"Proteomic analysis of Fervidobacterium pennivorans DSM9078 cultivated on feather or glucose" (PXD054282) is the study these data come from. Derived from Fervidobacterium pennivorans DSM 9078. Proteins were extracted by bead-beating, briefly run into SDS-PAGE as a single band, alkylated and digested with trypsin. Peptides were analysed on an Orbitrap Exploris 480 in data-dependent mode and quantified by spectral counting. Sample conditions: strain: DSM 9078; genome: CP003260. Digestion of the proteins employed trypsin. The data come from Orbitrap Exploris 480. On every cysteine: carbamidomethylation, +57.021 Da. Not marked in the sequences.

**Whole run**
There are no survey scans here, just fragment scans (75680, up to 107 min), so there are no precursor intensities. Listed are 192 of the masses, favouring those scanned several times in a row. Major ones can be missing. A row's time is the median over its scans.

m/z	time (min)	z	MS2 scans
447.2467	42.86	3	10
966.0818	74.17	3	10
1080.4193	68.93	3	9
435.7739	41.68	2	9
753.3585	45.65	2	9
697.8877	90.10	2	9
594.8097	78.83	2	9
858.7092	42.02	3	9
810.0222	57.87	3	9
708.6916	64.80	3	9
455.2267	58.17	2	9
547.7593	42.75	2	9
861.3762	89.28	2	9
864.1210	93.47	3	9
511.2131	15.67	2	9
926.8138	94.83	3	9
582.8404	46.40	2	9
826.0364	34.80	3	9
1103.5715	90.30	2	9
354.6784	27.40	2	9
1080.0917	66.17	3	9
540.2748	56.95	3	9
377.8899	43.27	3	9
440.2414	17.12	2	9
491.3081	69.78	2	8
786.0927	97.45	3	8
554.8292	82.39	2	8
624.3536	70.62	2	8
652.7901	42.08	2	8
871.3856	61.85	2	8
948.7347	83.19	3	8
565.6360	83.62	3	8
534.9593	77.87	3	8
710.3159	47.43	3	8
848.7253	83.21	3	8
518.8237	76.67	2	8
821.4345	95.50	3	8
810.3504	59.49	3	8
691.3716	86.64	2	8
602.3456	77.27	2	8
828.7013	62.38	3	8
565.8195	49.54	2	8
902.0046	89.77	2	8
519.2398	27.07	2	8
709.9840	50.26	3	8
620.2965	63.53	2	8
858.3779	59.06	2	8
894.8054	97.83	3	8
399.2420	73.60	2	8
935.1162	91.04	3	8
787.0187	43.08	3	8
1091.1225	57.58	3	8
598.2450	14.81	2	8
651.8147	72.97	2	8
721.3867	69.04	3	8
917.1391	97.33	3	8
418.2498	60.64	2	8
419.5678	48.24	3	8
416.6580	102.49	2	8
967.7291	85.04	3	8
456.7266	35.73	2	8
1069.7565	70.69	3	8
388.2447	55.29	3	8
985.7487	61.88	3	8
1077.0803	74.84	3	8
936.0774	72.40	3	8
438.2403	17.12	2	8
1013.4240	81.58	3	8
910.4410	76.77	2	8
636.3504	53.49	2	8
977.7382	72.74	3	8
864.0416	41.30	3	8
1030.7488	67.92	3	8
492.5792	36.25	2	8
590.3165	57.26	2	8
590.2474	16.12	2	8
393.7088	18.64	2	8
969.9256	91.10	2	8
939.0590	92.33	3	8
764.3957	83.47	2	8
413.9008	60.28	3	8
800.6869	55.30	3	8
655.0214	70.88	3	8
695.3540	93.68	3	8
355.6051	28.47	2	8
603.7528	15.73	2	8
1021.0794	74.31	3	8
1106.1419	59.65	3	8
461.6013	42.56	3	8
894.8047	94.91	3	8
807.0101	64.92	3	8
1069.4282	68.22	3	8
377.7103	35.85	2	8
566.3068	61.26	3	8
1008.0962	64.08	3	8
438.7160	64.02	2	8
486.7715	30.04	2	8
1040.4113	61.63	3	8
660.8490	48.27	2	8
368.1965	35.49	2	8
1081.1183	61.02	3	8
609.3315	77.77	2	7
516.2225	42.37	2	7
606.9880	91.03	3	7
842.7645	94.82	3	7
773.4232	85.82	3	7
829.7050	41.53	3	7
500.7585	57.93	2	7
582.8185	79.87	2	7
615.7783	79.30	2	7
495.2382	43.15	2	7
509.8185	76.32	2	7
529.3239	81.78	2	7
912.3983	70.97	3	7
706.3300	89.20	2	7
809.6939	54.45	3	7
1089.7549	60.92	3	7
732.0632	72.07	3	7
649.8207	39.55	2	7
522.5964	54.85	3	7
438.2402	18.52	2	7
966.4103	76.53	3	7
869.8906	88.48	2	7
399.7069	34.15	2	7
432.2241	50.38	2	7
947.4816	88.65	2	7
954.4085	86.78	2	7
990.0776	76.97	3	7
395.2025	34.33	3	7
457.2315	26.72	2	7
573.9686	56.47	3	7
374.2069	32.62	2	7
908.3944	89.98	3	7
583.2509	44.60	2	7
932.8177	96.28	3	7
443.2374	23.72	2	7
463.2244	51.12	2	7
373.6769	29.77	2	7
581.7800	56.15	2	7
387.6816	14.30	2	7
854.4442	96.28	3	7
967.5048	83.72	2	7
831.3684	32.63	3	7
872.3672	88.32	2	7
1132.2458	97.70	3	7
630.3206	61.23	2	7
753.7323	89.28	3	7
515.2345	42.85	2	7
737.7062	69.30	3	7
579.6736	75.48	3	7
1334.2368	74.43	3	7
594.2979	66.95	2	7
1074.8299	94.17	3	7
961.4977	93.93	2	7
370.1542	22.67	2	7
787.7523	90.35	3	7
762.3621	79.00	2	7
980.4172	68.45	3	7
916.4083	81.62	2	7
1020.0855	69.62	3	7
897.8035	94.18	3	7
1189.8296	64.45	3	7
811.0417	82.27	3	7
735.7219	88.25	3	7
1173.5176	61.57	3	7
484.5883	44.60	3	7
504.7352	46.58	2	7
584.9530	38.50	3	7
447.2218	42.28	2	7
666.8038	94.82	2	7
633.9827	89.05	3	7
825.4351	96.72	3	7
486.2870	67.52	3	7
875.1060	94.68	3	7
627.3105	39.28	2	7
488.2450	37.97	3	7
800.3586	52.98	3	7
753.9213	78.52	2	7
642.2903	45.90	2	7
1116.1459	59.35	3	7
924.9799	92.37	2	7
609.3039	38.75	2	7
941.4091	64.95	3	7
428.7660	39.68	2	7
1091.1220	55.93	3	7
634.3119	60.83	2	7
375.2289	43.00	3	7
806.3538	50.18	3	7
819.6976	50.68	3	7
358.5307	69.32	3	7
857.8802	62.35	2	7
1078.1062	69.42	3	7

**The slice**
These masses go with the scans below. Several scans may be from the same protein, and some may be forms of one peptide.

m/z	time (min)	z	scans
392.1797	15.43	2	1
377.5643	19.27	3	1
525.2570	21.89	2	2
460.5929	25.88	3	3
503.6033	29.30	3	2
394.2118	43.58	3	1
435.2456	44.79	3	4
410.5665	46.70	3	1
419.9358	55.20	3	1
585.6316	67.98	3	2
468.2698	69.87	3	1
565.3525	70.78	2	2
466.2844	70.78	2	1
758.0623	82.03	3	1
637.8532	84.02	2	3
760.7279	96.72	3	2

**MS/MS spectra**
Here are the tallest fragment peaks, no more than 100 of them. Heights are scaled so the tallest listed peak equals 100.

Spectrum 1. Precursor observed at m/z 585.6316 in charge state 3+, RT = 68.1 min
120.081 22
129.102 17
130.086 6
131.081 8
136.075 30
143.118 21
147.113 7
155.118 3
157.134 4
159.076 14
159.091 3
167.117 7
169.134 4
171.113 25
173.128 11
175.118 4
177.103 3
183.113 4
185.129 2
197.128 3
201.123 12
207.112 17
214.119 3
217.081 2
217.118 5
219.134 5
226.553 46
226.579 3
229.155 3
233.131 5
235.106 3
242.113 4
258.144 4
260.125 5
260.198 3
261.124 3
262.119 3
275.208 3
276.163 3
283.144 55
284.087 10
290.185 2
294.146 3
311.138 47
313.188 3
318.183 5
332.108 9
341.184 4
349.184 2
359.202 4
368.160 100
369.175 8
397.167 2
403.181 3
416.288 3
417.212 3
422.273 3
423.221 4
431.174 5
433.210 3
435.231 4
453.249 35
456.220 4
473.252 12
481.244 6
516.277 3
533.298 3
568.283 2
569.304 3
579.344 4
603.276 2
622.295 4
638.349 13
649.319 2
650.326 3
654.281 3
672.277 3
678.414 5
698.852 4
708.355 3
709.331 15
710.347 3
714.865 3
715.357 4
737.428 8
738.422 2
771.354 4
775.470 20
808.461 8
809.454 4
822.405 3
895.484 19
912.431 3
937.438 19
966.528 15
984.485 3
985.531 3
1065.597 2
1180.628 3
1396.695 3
Fragment matches:
147.113	y1 +K
275.208	y2 +K
422.273	y3 +F
276.163	y4++ +E
638.349	y5 +S
737.428	y6 +V
808.461	y7 +A
895.484	y8 +S
966.528	y9 +A
1065.597	y10 +V
533.298	y10++
1180.628	y11 +D
1396.695	y13 +TD
698.852	y13++
159.076	b2 +TG
260.125	b3 +T
129.102	y1-H2O
130.086	y1-NH3
242.113	b3-H2O
341.184	b4-H2O
672.277	b7-H2O
771.354	b8-H2O
131.081	a2
120.081	F immonium
Sequence: TGTVTDDVASAVSEFKK
P(correct): 99%
Close rivals: none

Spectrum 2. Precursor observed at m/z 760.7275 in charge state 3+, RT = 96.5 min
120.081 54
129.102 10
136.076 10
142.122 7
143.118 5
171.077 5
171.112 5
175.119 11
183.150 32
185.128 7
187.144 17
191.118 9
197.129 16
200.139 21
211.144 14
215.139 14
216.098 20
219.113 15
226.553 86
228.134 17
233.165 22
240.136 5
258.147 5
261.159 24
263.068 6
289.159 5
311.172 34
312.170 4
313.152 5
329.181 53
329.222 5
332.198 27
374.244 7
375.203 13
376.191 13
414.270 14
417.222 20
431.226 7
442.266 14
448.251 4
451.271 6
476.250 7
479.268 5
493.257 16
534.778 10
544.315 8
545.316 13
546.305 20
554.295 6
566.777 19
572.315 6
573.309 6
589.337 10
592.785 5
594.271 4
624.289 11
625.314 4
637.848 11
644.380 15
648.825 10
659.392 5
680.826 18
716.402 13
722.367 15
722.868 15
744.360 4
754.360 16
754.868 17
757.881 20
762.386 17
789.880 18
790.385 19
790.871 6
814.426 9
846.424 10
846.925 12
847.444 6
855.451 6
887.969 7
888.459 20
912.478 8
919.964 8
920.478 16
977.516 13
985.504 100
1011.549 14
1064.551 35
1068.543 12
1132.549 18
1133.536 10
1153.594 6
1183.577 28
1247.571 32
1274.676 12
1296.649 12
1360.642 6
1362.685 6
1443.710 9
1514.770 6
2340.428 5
Fragment matches:
175.119	y1 +R
417.222	y4 +GNA
545.316	y5 +K
644.380	y6 +V
888.459	y8 +ED
985.504	y9 +P
493.257	y9++
1132.549	y10 +M[Oxidation]
566.777	y10++
1247.571	y11 +D
624.289	y11++
1360.642	y12 +I
680.826	y12++
754.360	y13++ +F
789.880	y14++ +A
846.424	y15++ +L
919.964	y16++ +F
215.139	b2 +IT
329.181	b3 +N
442.266	b4 +L
589.337	b5 +F
1068.543	y10-CH4SO
534.778	y10-CH4SO++
1183.577	y11-CH4SO
1296.649	y12-CH4SO
722.367	y13-CH4SO++
1514.770	y14-CH4SO
757.881	y14-CH4SO++
814.426	y15-CH4SO++
197.129	b2-H2O
311.172	b3-H2O
572.315	b5-NH3
187.144	a2
414.270	a4
332.198	int FLA
374.244	int LFL
375.203	int NLF
476.250	int TNLF
479.268	int FLAF
120.081	F immonium
722.868	y13-CH4SO++ isotope
754.868	y13++ isotope
790.385	y14++ isotope
846.925	y15++ isotope
Sequence: ITNLFLAFIDM[Oxidation]PEDVKGNAR
P(correct): 99%
Close rivals: none

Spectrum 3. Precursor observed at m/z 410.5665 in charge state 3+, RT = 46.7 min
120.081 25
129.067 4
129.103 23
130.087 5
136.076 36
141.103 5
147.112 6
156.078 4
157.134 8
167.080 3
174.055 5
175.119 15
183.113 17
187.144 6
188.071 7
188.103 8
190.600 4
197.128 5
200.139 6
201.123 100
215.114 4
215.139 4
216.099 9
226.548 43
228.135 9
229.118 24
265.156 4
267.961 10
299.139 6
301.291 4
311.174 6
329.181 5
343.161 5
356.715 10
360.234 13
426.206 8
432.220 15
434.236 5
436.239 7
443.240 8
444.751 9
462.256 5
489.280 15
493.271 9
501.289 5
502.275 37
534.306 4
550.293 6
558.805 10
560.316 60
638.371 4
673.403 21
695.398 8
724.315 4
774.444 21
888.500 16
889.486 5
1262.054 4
Fragment matches:
147.112	y1 +K
360.234	y3 +GR
489.280	y4 +E
560.316	y5 +A
673.403	y6 +L
774.444	y7 +T
888.500	y8 +N
444.751	y8++
501.289	y9++ +L
558.805	y10++ +D
229.118	b2 +LD
129.103	y1-H2O
130.087	y1-NH3
436.239	y8-NH3++
550.293	y10-NH3++
201.123	a2
187.144	int TL-CO
188.103	int NT-CO
197.128	int TL-H2O
200.139	int LN-CO
215.139	int TL
216.099	int NT
228.135	int LN
311.174	int LNT-H2O
329.181	int LNT
343.161	int DLN
Sequence: LDLNTLAEGRK
P(correct): 99%
Close rivals: none

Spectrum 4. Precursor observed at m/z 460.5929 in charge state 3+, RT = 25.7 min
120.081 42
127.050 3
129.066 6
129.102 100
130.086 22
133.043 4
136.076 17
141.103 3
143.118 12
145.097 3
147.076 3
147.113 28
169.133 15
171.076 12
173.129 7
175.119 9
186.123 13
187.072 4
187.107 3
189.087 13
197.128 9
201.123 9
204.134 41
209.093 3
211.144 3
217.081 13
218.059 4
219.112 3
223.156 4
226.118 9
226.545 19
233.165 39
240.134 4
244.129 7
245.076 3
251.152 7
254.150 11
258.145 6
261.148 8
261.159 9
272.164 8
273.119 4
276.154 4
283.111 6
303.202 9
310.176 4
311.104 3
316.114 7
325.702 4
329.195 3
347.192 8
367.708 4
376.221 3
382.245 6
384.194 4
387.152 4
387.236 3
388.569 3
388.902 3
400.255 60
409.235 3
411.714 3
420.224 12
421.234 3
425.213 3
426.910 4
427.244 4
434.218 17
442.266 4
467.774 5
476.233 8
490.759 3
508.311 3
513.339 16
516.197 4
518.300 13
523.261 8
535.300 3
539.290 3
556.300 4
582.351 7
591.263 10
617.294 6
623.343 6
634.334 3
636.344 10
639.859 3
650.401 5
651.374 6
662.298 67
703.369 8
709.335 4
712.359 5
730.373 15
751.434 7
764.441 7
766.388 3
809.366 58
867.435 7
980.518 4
Fragment matches:
147.113	y1 +K
204.134	y2 +G
303.202	y3 +V
400.255	y4 +P
513.339	y5 +I
650.401	y6 +H
325.702	y6++
382.245	y7++ +I
467.774	y9++ +GN
518.300	y10++ +T
582.351	y11++ +K
388.569	y11+++
639.859	y12++ +D
426.910	y12+++
217.081	b2 +TD
617.294	b6
730.373	b7 +I
867.435	b8 +H
434.218	b8++
980.518	b9 +I
490.759	b9++
539.290	b10++ +P
129.102	y1-H2O
130.086	y1-NH3
186.123	y2-H2O
187.107	y2-NH3
712.359	b7-H2O
425.213	b8-H2O++
189.087	a2
254.150	int PVG
273.119	int TGN
388.902	y11+++ isotope
427.244	y12+++ isotope
Sequence: TDKTGNIHIPVGK
P(correct): 99%
Close rivals: none

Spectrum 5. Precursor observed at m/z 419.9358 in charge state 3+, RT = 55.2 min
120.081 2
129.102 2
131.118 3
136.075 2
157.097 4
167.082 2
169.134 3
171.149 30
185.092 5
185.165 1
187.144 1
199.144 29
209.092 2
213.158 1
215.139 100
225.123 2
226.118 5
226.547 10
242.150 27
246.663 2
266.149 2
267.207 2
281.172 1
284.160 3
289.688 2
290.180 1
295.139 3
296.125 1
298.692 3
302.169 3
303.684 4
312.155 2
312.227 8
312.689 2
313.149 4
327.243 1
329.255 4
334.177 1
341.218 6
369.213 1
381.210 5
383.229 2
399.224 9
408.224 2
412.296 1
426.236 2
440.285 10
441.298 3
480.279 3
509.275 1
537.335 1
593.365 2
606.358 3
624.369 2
Fragment matches: none made
Sequence: no confident match

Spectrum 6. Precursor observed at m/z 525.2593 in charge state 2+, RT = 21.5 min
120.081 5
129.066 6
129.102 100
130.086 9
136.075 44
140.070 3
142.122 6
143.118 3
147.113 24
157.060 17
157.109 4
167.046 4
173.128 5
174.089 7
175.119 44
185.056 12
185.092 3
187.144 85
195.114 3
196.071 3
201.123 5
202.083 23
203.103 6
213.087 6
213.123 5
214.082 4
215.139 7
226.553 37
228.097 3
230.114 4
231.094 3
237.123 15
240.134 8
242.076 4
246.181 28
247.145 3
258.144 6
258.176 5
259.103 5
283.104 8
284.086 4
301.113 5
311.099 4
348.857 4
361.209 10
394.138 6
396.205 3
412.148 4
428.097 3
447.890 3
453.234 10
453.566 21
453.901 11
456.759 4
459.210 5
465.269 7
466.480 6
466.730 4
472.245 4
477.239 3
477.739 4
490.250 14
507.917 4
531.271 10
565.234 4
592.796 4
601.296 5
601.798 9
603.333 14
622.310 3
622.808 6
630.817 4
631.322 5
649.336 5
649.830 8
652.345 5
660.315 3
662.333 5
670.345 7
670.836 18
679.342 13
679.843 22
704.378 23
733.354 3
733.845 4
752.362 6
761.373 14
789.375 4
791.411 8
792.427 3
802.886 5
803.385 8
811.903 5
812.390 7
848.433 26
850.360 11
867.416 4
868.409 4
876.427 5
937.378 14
Fragment matches:
147.113	y1 +K
246.181	y2 +V
361.209	y3 +D
490.250	y4 +E
603.333	y5 +L
704.378	y6 +T
791.411	y7 +S
396.205	y7++
848.433	y8 +G
202.083	b2 +SN
259.103	b3 +G
129.102	y1-H2O
130.086	y1-NH3
472.245	y4-H2O
185.056	b2-NH3
242.076	b3-NH3
174.089	a2
459.210	int TLED
Sequence: SNGSTLEDVK
P(correct): 99%
Close rivals: none

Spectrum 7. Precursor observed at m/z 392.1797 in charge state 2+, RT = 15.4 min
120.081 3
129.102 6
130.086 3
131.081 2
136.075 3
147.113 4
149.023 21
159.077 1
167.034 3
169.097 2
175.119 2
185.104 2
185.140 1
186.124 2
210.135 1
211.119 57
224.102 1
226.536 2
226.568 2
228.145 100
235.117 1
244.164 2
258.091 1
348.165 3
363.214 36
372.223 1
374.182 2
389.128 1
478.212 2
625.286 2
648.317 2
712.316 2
Fragment matches:
147.113	y1 +K
478.212	y4 +DSE
625.286	y5 +F
712.316	y6 +S
159.077	b2 +AS
129.102	y1-H2O
130.086	y1-NH3
131.081	a2
120.081	F immonium
Sequence: ASFDSEK
P(correct): 90%
Close rivals: none

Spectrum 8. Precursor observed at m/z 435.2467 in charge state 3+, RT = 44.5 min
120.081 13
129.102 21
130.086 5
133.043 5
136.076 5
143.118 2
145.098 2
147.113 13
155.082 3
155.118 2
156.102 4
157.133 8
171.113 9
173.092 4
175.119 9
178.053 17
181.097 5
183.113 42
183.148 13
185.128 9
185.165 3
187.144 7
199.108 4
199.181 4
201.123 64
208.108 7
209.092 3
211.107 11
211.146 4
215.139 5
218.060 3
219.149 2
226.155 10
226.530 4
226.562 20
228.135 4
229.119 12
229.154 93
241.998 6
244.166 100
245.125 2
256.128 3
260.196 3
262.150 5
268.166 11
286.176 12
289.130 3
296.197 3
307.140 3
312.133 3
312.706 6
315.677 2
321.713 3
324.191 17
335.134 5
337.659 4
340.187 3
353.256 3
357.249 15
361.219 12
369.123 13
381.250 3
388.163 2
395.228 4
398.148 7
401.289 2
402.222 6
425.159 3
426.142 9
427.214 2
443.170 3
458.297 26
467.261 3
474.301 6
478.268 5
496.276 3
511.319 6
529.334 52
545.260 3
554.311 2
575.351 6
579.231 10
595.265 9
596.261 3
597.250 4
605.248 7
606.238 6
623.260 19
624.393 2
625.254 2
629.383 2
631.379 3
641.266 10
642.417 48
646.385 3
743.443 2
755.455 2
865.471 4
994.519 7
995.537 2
Fragment matches:
147.113	y1 +K
260.196	y2 +L
631.379	y5 +NEK
865.471	y7 +SF
994.519	y8 +E
554.311	y9++ +L
402.222	y10+++ +P
129.102	y1-H2O
130.086	y1-NH3
120.081	F immonium
Sequence: VPLESFNEKLK
P(correct): 90%
Close rivals: none
Apparently also in the isolation window: ADKETLATLVSR [z=3] - y1 175.119, y2 262.150, y3 361.219, y4 474.301, b5 545.260, y5 575.351, y6 646.385

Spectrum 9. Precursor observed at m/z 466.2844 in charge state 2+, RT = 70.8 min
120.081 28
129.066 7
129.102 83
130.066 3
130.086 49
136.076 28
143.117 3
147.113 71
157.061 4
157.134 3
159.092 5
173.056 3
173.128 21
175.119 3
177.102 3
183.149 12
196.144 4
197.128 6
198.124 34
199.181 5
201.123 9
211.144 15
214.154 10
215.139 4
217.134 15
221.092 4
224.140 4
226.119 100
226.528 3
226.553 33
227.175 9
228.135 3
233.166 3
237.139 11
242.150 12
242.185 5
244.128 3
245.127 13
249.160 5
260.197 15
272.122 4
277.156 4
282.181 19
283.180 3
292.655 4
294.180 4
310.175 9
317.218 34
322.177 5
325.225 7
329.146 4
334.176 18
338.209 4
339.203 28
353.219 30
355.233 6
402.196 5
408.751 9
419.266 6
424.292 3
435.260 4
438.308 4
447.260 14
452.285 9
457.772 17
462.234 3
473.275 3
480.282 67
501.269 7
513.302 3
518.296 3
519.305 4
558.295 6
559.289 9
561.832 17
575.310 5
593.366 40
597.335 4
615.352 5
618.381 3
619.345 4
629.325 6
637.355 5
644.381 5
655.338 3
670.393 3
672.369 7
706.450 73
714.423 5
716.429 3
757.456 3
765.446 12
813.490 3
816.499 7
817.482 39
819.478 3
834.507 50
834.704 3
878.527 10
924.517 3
Fragment matches:
147.113	y1 +K
260.197	y2 +L
317.218	y3 +G
480.282	y4 +Y
593.366	y5 +I
706.450	y6 +I
834.507	y7 +Q
226.119	b2 +PQ
339.203	b3 +I
452.285	b4 +I
615.352	b5 +Y
672.369	b6 +G
129.102	y1-H2O
130.086	y1-NH3
242.185	y2-H2O
817.482	y7-NH3
322.177	b3-NH3
435.260	b4-NH3
597.335	b5-H2O
198.124	a2
424.292	a4
644.381	a6
457.772	prec-NH3++
199.181	int II-CO
214.154	int QI-CO
221.092	int YG
227.175	int II
242.150	int QI
249.160	int IY-CO
277.156	int IY
334.176	int IYG
355.233	int QII
447.260	int IIYG
518.296	int QIIY
136.076	Y immonium
Sequence: PQIIYGLK
P(correct): 99%
Close rivals: none

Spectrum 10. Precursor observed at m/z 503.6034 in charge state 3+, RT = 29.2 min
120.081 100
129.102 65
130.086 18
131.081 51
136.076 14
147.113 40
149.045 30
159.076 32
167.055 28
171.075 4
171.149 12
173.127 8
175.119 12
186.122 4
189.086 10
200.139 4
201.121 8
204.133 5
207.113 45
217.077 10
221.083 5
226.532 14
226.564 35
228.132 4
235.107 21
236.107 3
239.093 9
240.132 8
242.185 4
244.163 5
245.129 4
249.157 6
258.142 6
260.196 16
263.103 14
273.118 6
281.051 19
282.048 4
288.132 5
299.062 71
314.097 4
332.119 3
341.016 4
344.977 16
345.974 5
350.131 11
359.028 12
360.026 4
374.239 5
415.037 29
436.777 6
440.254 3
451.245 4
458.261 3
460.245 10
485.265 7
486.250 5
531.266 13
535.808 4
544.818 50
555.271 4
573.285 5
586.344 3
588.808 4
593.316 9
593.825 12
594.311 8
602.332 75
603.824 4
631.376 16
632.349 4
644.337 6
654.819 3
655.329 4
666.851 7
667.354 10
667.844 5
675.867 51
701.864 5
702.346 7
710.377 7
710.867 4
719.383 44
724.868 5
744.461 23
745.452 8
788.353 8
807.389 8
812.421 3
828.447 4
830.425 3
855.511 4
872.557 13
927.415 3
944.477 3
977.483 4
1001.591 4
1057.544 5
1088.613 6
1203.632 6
Fragment matches:
147.113	y1 +K
260.196	y2 +I
374.239	y3 +N
631.376	y5 +KE
744.461	y6 +L
872.557	y7 +K
436.777	y7++
1001.591	y8 +E
544.818	y9++ +S
602.332	y10++ +D
675.867	y11++ +F
719.383	y12++ +S
159.076	b2 +AS
129.102	y1-H2O
130.086	y1-NH3
242.185	y2-H2O
485.265	y4-H2O
486.250	y4-NH3
535.808	y9-H2O++
593.825	y10-NH3++
667.354	y11-NH3++
710.377	y12-H2O++
710.867	y12-NH3++
288.132	b3-H2O
131.081	a2
200.139	int NI-CO
207.113	int SF-CO
228.132	int NI
235.107	int SF
240.132	int EK-H2O
258.142	int EK
263.103	int FD
458.261	int SEKL
120.081	F immonium
Sequence: ASFDSEKLKENIK
P(correct): 99%
Close rivals: none

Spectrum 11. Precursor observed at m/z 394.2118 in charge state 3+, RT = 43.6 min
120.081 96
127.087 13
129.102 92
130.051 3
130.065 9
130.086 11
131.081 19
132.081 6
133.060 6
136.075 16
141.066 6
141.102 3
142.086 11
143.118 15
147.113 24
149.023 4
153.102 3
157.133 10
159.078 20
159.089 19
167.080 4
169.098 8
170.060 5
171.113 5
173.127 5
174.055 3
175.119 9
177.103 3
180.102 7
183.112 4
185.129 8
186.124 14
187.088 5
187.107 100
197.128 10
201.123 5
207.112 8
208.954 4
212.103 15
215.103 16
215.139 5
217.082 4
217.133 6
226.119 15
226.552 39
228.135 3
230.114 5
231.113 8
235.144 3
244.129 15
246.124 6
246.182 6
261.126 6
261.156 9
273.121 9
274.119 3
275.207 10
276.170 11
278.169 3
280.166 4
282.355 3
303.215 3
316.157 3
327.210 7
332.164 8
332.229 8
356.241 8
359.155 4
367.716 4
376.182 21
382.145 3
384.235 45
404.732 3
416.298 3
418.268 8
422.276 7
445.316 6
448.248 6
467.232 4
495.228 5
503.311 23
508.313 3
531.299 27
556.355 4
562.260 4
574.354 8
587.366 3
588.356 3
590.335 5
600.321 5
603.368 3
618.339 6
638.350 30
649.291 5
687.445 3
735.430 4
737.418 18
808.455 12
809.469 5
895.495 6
Compared with scan 1, this peptide measures about 574.26 Da lighter. The peaks in common include that scan's y1, y2, y3, y5, y6, y7 and y8.
Fragment matches:
147.113	y1 +K
275.207	y2 +K
422.276	y3 +F
638.350	y5 +SE
737.418	y6 +V
808.455	y7 +A
404.732	y7++
895.495	y8 +S
448.248	y8++
215.103	b2 +DV
129.102	y1-H2O
130.086	y1-NH3
187.107	a2
212.103	int ASA-H2O
230.114	int ASA
120.081	F immonium
Sequence: DVASAVSEFKK
P(correct): 99%
Close rivals: none

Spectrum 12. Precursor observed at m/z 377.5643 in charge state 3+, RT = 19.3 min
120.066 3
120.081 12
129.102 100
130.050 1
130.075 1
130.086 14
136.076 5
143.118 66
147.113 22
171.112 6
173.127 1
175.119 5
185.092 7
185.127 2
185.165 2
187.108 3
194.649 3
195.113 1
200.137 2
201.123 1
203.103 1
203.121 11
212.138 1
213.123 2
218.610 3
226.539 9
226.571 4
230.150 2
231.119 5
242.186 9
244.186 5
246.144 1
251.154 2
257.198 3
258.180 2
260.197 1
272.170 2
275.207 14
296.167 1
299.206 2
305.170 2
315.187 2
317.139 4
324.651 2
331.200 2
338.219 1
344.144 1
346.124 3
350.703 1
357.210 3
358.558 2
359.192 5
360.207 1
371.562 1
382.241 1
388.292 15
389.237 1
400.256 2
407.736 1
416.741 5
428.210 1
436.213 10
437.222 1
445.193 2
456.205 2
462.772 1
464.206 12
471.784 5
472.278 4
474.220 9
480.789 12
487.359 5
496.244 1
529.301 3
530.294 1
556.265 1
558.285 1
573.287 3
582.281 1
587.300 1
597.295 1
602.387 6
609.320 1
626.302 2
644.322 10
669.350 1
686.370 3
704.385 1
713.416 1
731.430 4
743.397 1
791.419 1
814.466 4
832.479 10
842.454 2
Fragment matches:
147.113	y1 +K
275.207	y2 +K
388.292	y3 +L
194.649	y3++
487.359	y4 +V
244.186	y4++
602.387	y5 +D
731.430	y6 +E
832.479	y7 +T
416.741	y7++
480.789	y8++ +K
358.558	y9+++ +I
171.112	b2 +GI
299.206	b3 +K
400.256	b4 +T
529.301	b5 +E
644.322	b6 +D
743.397	b7 +V
129.102	y1-H2O
130.086	y1-NH3
257.198	y2-H2O
258.180	y2-NH3
713.416	y6-H2O
357.210	y6-H2O++
814.466	y7-H2O
407.736	y7-H2O++
471.784	y8-H2O++
472.278	y8-NH3++
382.241	b4-H2O
143.118	a2
371.562	prec-H2O+++
212.138	int KT-H2O
230.150	int KT
242.186	int IK
344.144	int EDV
346.124	int TED
359.192	int KTE
445.193	int TEDV
474.220	int KTED
Sequence: GIKTEDVLKK
P(correct): 99%
Close rivals: none

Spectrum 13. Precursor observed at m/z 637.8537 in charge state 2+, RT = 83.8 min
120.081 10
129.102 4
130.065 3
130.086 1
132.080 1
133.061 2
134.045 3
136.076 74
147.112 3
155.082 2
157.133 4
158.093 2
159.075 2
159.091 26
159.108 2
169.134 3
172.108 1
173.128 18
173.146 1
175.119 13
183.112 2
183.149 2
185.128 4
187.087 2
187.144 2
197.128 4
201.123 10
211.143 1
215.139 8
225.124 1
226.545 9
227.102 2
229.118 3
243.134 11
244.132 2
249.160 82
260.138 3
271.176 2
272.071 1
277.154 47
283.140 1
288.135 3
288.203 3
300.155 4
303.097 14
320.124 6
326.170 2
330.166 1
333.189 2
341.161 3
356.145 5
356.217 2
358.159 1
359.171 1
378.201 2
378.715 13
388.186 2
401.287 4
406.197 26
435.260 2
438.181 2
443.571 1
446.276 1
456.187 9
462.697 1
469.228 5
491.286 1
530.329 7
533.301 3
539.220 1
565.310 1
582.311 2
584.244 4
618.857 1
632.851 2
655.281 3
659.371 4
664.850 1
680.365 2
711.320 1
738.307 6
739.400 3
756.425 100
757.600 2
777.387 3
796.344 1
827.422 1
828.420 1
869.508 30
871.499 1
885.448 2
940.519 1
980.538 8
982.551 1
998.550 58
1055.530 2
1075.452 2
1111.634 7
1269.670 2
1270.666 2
Fragment matches:
175.119	y1 +R
288.203	y2 +I
401.287	y3 +L
530.329	y4 +E
659.371	y5 +E
756.425	y6 +P
378.715	y6++
869.508	y7 +L
435.260	y7++
998.550	y8 +E
1111.634	y9 +L
277.154	b2 +YL
406.197	b3 +E
158.093	y1-NH3
271.176	y2-NH3
739.400	y6-NH3
980.538	y8-H2O
388.186	b3-H2O
249.160	a2
378.201	a3
183.149	int LP-CO
211.143	int LP
215.139	int LE-CO
225.124	int LE-H2O
227.102	int PE
243.134	int LE
356.145	int PEE
356.217	int LEL
469.228	int ELPE
582.311	int PEELI
136.076	Y immonium
Sequence: YLELPEELIR
P(correct): 99%
Close rivals: none
Apparently also in the isolation window: IADIEVTLDIHDSDILK [z=3] - y1 147.112, b2 185.128, b3 300.155, y7 827.422, y9 1055.530, y11 1269.670

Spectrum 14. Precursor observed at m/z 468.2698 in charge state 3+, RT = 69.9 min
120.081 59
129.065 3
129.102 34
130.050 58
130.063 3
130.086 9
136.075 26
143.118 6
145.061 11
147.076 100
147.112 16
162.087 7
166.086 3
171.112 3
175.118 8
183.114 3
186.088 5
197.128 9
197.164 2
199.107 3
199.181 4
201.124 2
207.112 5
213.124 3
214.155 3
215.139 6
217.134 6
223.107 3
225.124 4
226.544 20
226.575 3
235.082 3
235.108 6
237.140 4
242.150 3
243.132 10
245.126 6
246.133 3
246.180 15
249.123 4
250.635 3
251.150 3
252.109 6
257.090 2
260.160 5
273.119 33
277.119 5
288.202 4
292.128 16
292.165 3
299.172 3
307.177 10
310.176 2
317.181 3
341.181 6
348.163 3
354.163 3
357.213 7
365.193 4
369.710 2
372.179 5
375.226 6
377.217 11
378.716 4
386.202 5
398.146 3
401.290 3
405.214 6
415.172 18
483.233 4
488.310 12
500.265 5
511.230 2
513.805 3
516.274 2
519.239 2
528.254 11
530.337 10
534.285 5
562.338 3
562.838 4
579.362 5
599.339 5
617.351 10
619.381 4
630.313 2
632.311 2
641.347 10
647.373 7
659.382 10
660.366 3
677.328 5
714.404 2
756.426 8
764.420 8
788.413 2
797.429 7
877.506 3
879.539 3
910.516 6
Relative to scan 13, the neutral mass is about 128.09 Da heavier. Recurring here: scan 13's y1, y2, y3, y4, y5, y6 and y6++. Shifted by that mass: that scan's b3 to 534.285 (b4 here).
Fragment matches:
175.118	y1 +R
288.202	y2 +I
401.290	y3 +L
530.337	y4 +E
659.382	y5 +E
756.426	y6 +P
378.716	y6++
292.165	b2 +KY
534.285	b4 +LE
647.373	b5 +L
369.710	y6-H2O++
516.274	b4-H2O
619.381	a5
136.075	Y immonium
Sequence: KYLELPEELIR
P(correct): 90%
Close rivals: none

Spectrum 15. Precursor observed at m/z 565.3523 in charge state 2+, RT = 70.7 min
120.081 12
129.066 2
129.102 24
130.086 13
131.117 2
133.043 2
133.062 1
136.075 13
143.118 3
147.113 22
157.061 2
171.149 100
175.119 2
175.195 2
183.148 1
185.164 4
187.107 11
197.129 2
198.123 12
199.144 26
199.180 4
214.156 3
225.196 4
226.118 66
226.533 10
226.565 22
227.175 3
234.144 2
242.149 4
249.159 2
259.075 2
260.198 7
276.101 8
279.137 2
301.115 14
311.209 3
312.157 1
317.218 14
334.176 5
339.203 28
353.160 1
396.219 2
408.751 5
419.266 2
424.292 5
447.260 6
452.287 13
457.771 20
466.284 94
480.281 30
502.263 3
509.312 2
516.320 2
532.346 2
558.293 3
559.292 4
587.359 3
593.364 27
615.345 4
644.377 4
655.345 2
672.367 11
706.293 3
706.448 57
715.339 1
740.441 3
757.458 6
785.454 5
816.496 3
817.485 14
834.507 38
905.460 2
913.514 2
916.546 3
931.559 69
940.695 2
Against scan 9, this peptide measures about 198.14 Da heavier. The peaks in common include scan 9's y1, y2, y3, y4, y5, y6 and y7.
Fragment matches:
147.113	y1 +K
260.198	y2 +L
317.218	y3 +G
480.281	y4 +Y
593.364	y5 +I
706.448	y6 +I
834.507	y7 +Q
931.559	y8 +P
466.284	y8++
199.144	b2 +VV
129.102	y1-H2O
130.086	y1-NH3
817.485	y7-NH3
457.771	y8-NH3++
171.149	a2
197.129	int VP
198.123	int PQ-CO
199.180	int II-CO
214.156	int QI-CO
226.118	int PQ
227.175	int II
242.149	int QI
334.176	int IYG
339.203	int PQI
447.260	int IIYG
452.287	int PQII
615.345	int PQIIY
672.367	int PQIIYG
136.075	Y immonium
Sequence: VVPQIIYGLK
P(correct): 99%
Close rivals: none

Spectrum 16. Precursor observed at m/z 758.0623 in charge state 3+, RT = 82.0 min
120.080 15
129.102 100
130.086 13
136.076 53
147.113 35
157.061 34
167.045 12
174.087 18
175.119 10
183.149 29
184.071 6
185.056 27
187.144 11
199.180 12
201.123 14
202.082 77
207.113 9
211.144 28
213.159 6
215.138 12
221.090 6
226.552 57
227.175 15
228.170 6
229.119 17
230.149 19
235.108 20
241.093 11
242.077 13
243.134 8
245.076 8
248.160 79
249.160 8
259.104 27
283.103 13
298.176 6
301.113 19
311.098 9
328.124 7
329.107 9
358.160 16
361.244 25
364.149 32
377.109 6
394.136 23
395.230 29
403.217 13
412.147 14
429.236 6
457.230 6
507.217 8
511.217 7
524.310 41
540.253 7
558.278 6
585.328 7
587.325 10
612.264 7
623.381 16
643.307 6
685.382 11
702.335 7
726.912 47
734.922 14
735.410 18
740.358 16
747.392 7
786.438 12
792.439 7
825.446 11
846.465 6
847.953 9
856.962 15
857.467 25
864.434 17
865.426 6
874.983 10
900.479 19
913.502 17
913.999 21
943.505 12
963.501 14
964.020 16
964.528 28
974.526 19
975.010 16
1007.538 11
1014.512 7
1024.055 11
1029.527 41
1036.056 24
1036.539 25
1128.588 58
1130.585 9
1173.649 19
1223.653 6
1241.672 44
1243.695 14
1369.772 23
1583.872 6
Against scan 6, this peptide measures about 1222.66 Da heavier. Shared peaks include scan 6's b2, b3 and y1. Shifted by that mass, divided by the ion's charge: that scan's y3 to 1583.872 (y13 here), y7++ to 1007.538 (y17++ here).
Fragment matches:
147.113	y1 +K
248.160	y2 +T
361.244	y3 +I
524.310	y4 +Y
623.381	y5 +V
786.438	y6 +Y
900.479	y7 +N
1029.527	y8 +E
1128.588	y9 +V
1241.672	y10 +I
1369.772	y11 +K
685.382	y11++
734.922	y12++ +V
1583.872	y13 +D
792.439	y13++
856.962	y14++ +E
913.502	y15++ +L
964.020	y16++ +T
1007.538	y17++ +S
1036.056	y18++ +G
202.082	b2 +SN
259.104	b3 +G
129.102	y1-H2O
130.086	y1-NH3
230.149	y2-H2O
1223.653	y10-H2O
847.953	y14-H2O++
184.071	b2-H2O
185.056	b2-NH3
241.093	b3-H2O
242.077	b3-NH3
328.124	b4-H2O
329.107	b4-NH3
174.087	a2
187.144	int TL-CO
201.123	int VE-CO
213.159	int IV
215.138	int TL
228.170	int VK
229.119	int VE
243.134	int LE
245.076	int ED
358.160	int LED
457.230	int LEDV
136.076	Y immonium
857.467	y14++ isotope
913.999	y15++ isotope
964.528	y16++ isotope
Sequence: SNGSTLEDVKIVENYVYITK
P(correct): 99%
Close rivals: none

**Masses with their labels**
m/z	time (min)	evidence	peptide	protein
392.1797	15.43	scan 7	ASFDSEK	rplA
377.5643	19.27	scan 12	GIKTEDVLKK	glyS
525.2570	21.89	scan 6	SNGSTLEDVK	glyS
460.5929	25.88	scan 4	TDKTGNIHIPVGK	rplA
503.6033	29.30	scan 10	ASFDSEKLKENIK	rplA
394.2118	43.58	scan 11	DVASAVSEFKK	rplA
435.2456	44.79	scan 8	VPLESFNEKLK	glyS
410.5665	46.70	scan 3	LDLNTLAEGRK	rplA
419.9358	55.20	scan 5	unlabelled	-
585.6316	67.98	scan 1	TGTVTDDVASAVSEFKK	rplA
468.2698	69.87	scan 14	KYLELPEELIR	glyS
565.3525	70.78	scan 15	VVPQIIYGLK	glyS
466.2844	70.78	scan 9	PQIIYGLK	glyS
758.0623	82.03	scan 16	SNGSTLEDVKIVENYVYITK	glyS
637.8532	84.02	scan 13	YLELPEELIR	glyS
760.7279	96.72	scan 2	ITNLFLAFIDM[Oxidation]PEDVKGNAR	glyS

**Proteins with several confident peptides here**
- Scans 1, 3, 4, 7, 10 and 11: 6 peptides of Large ribosomal subunit protein uL1 (rplA, H9UCM6). These scans cover residues 143-159, 166-191 and 225-235 of its 235 residues.
- Scans 2, 6, 8, 9, 12, 13, 14, 15 and 16: 9 peptides of Glycine--tRNA ligase beta subunit (glyS, H9UCQ5). These scans cover residues 95-114, 118-137, 260-270, 288-307 and 331-341 of its 670 residues.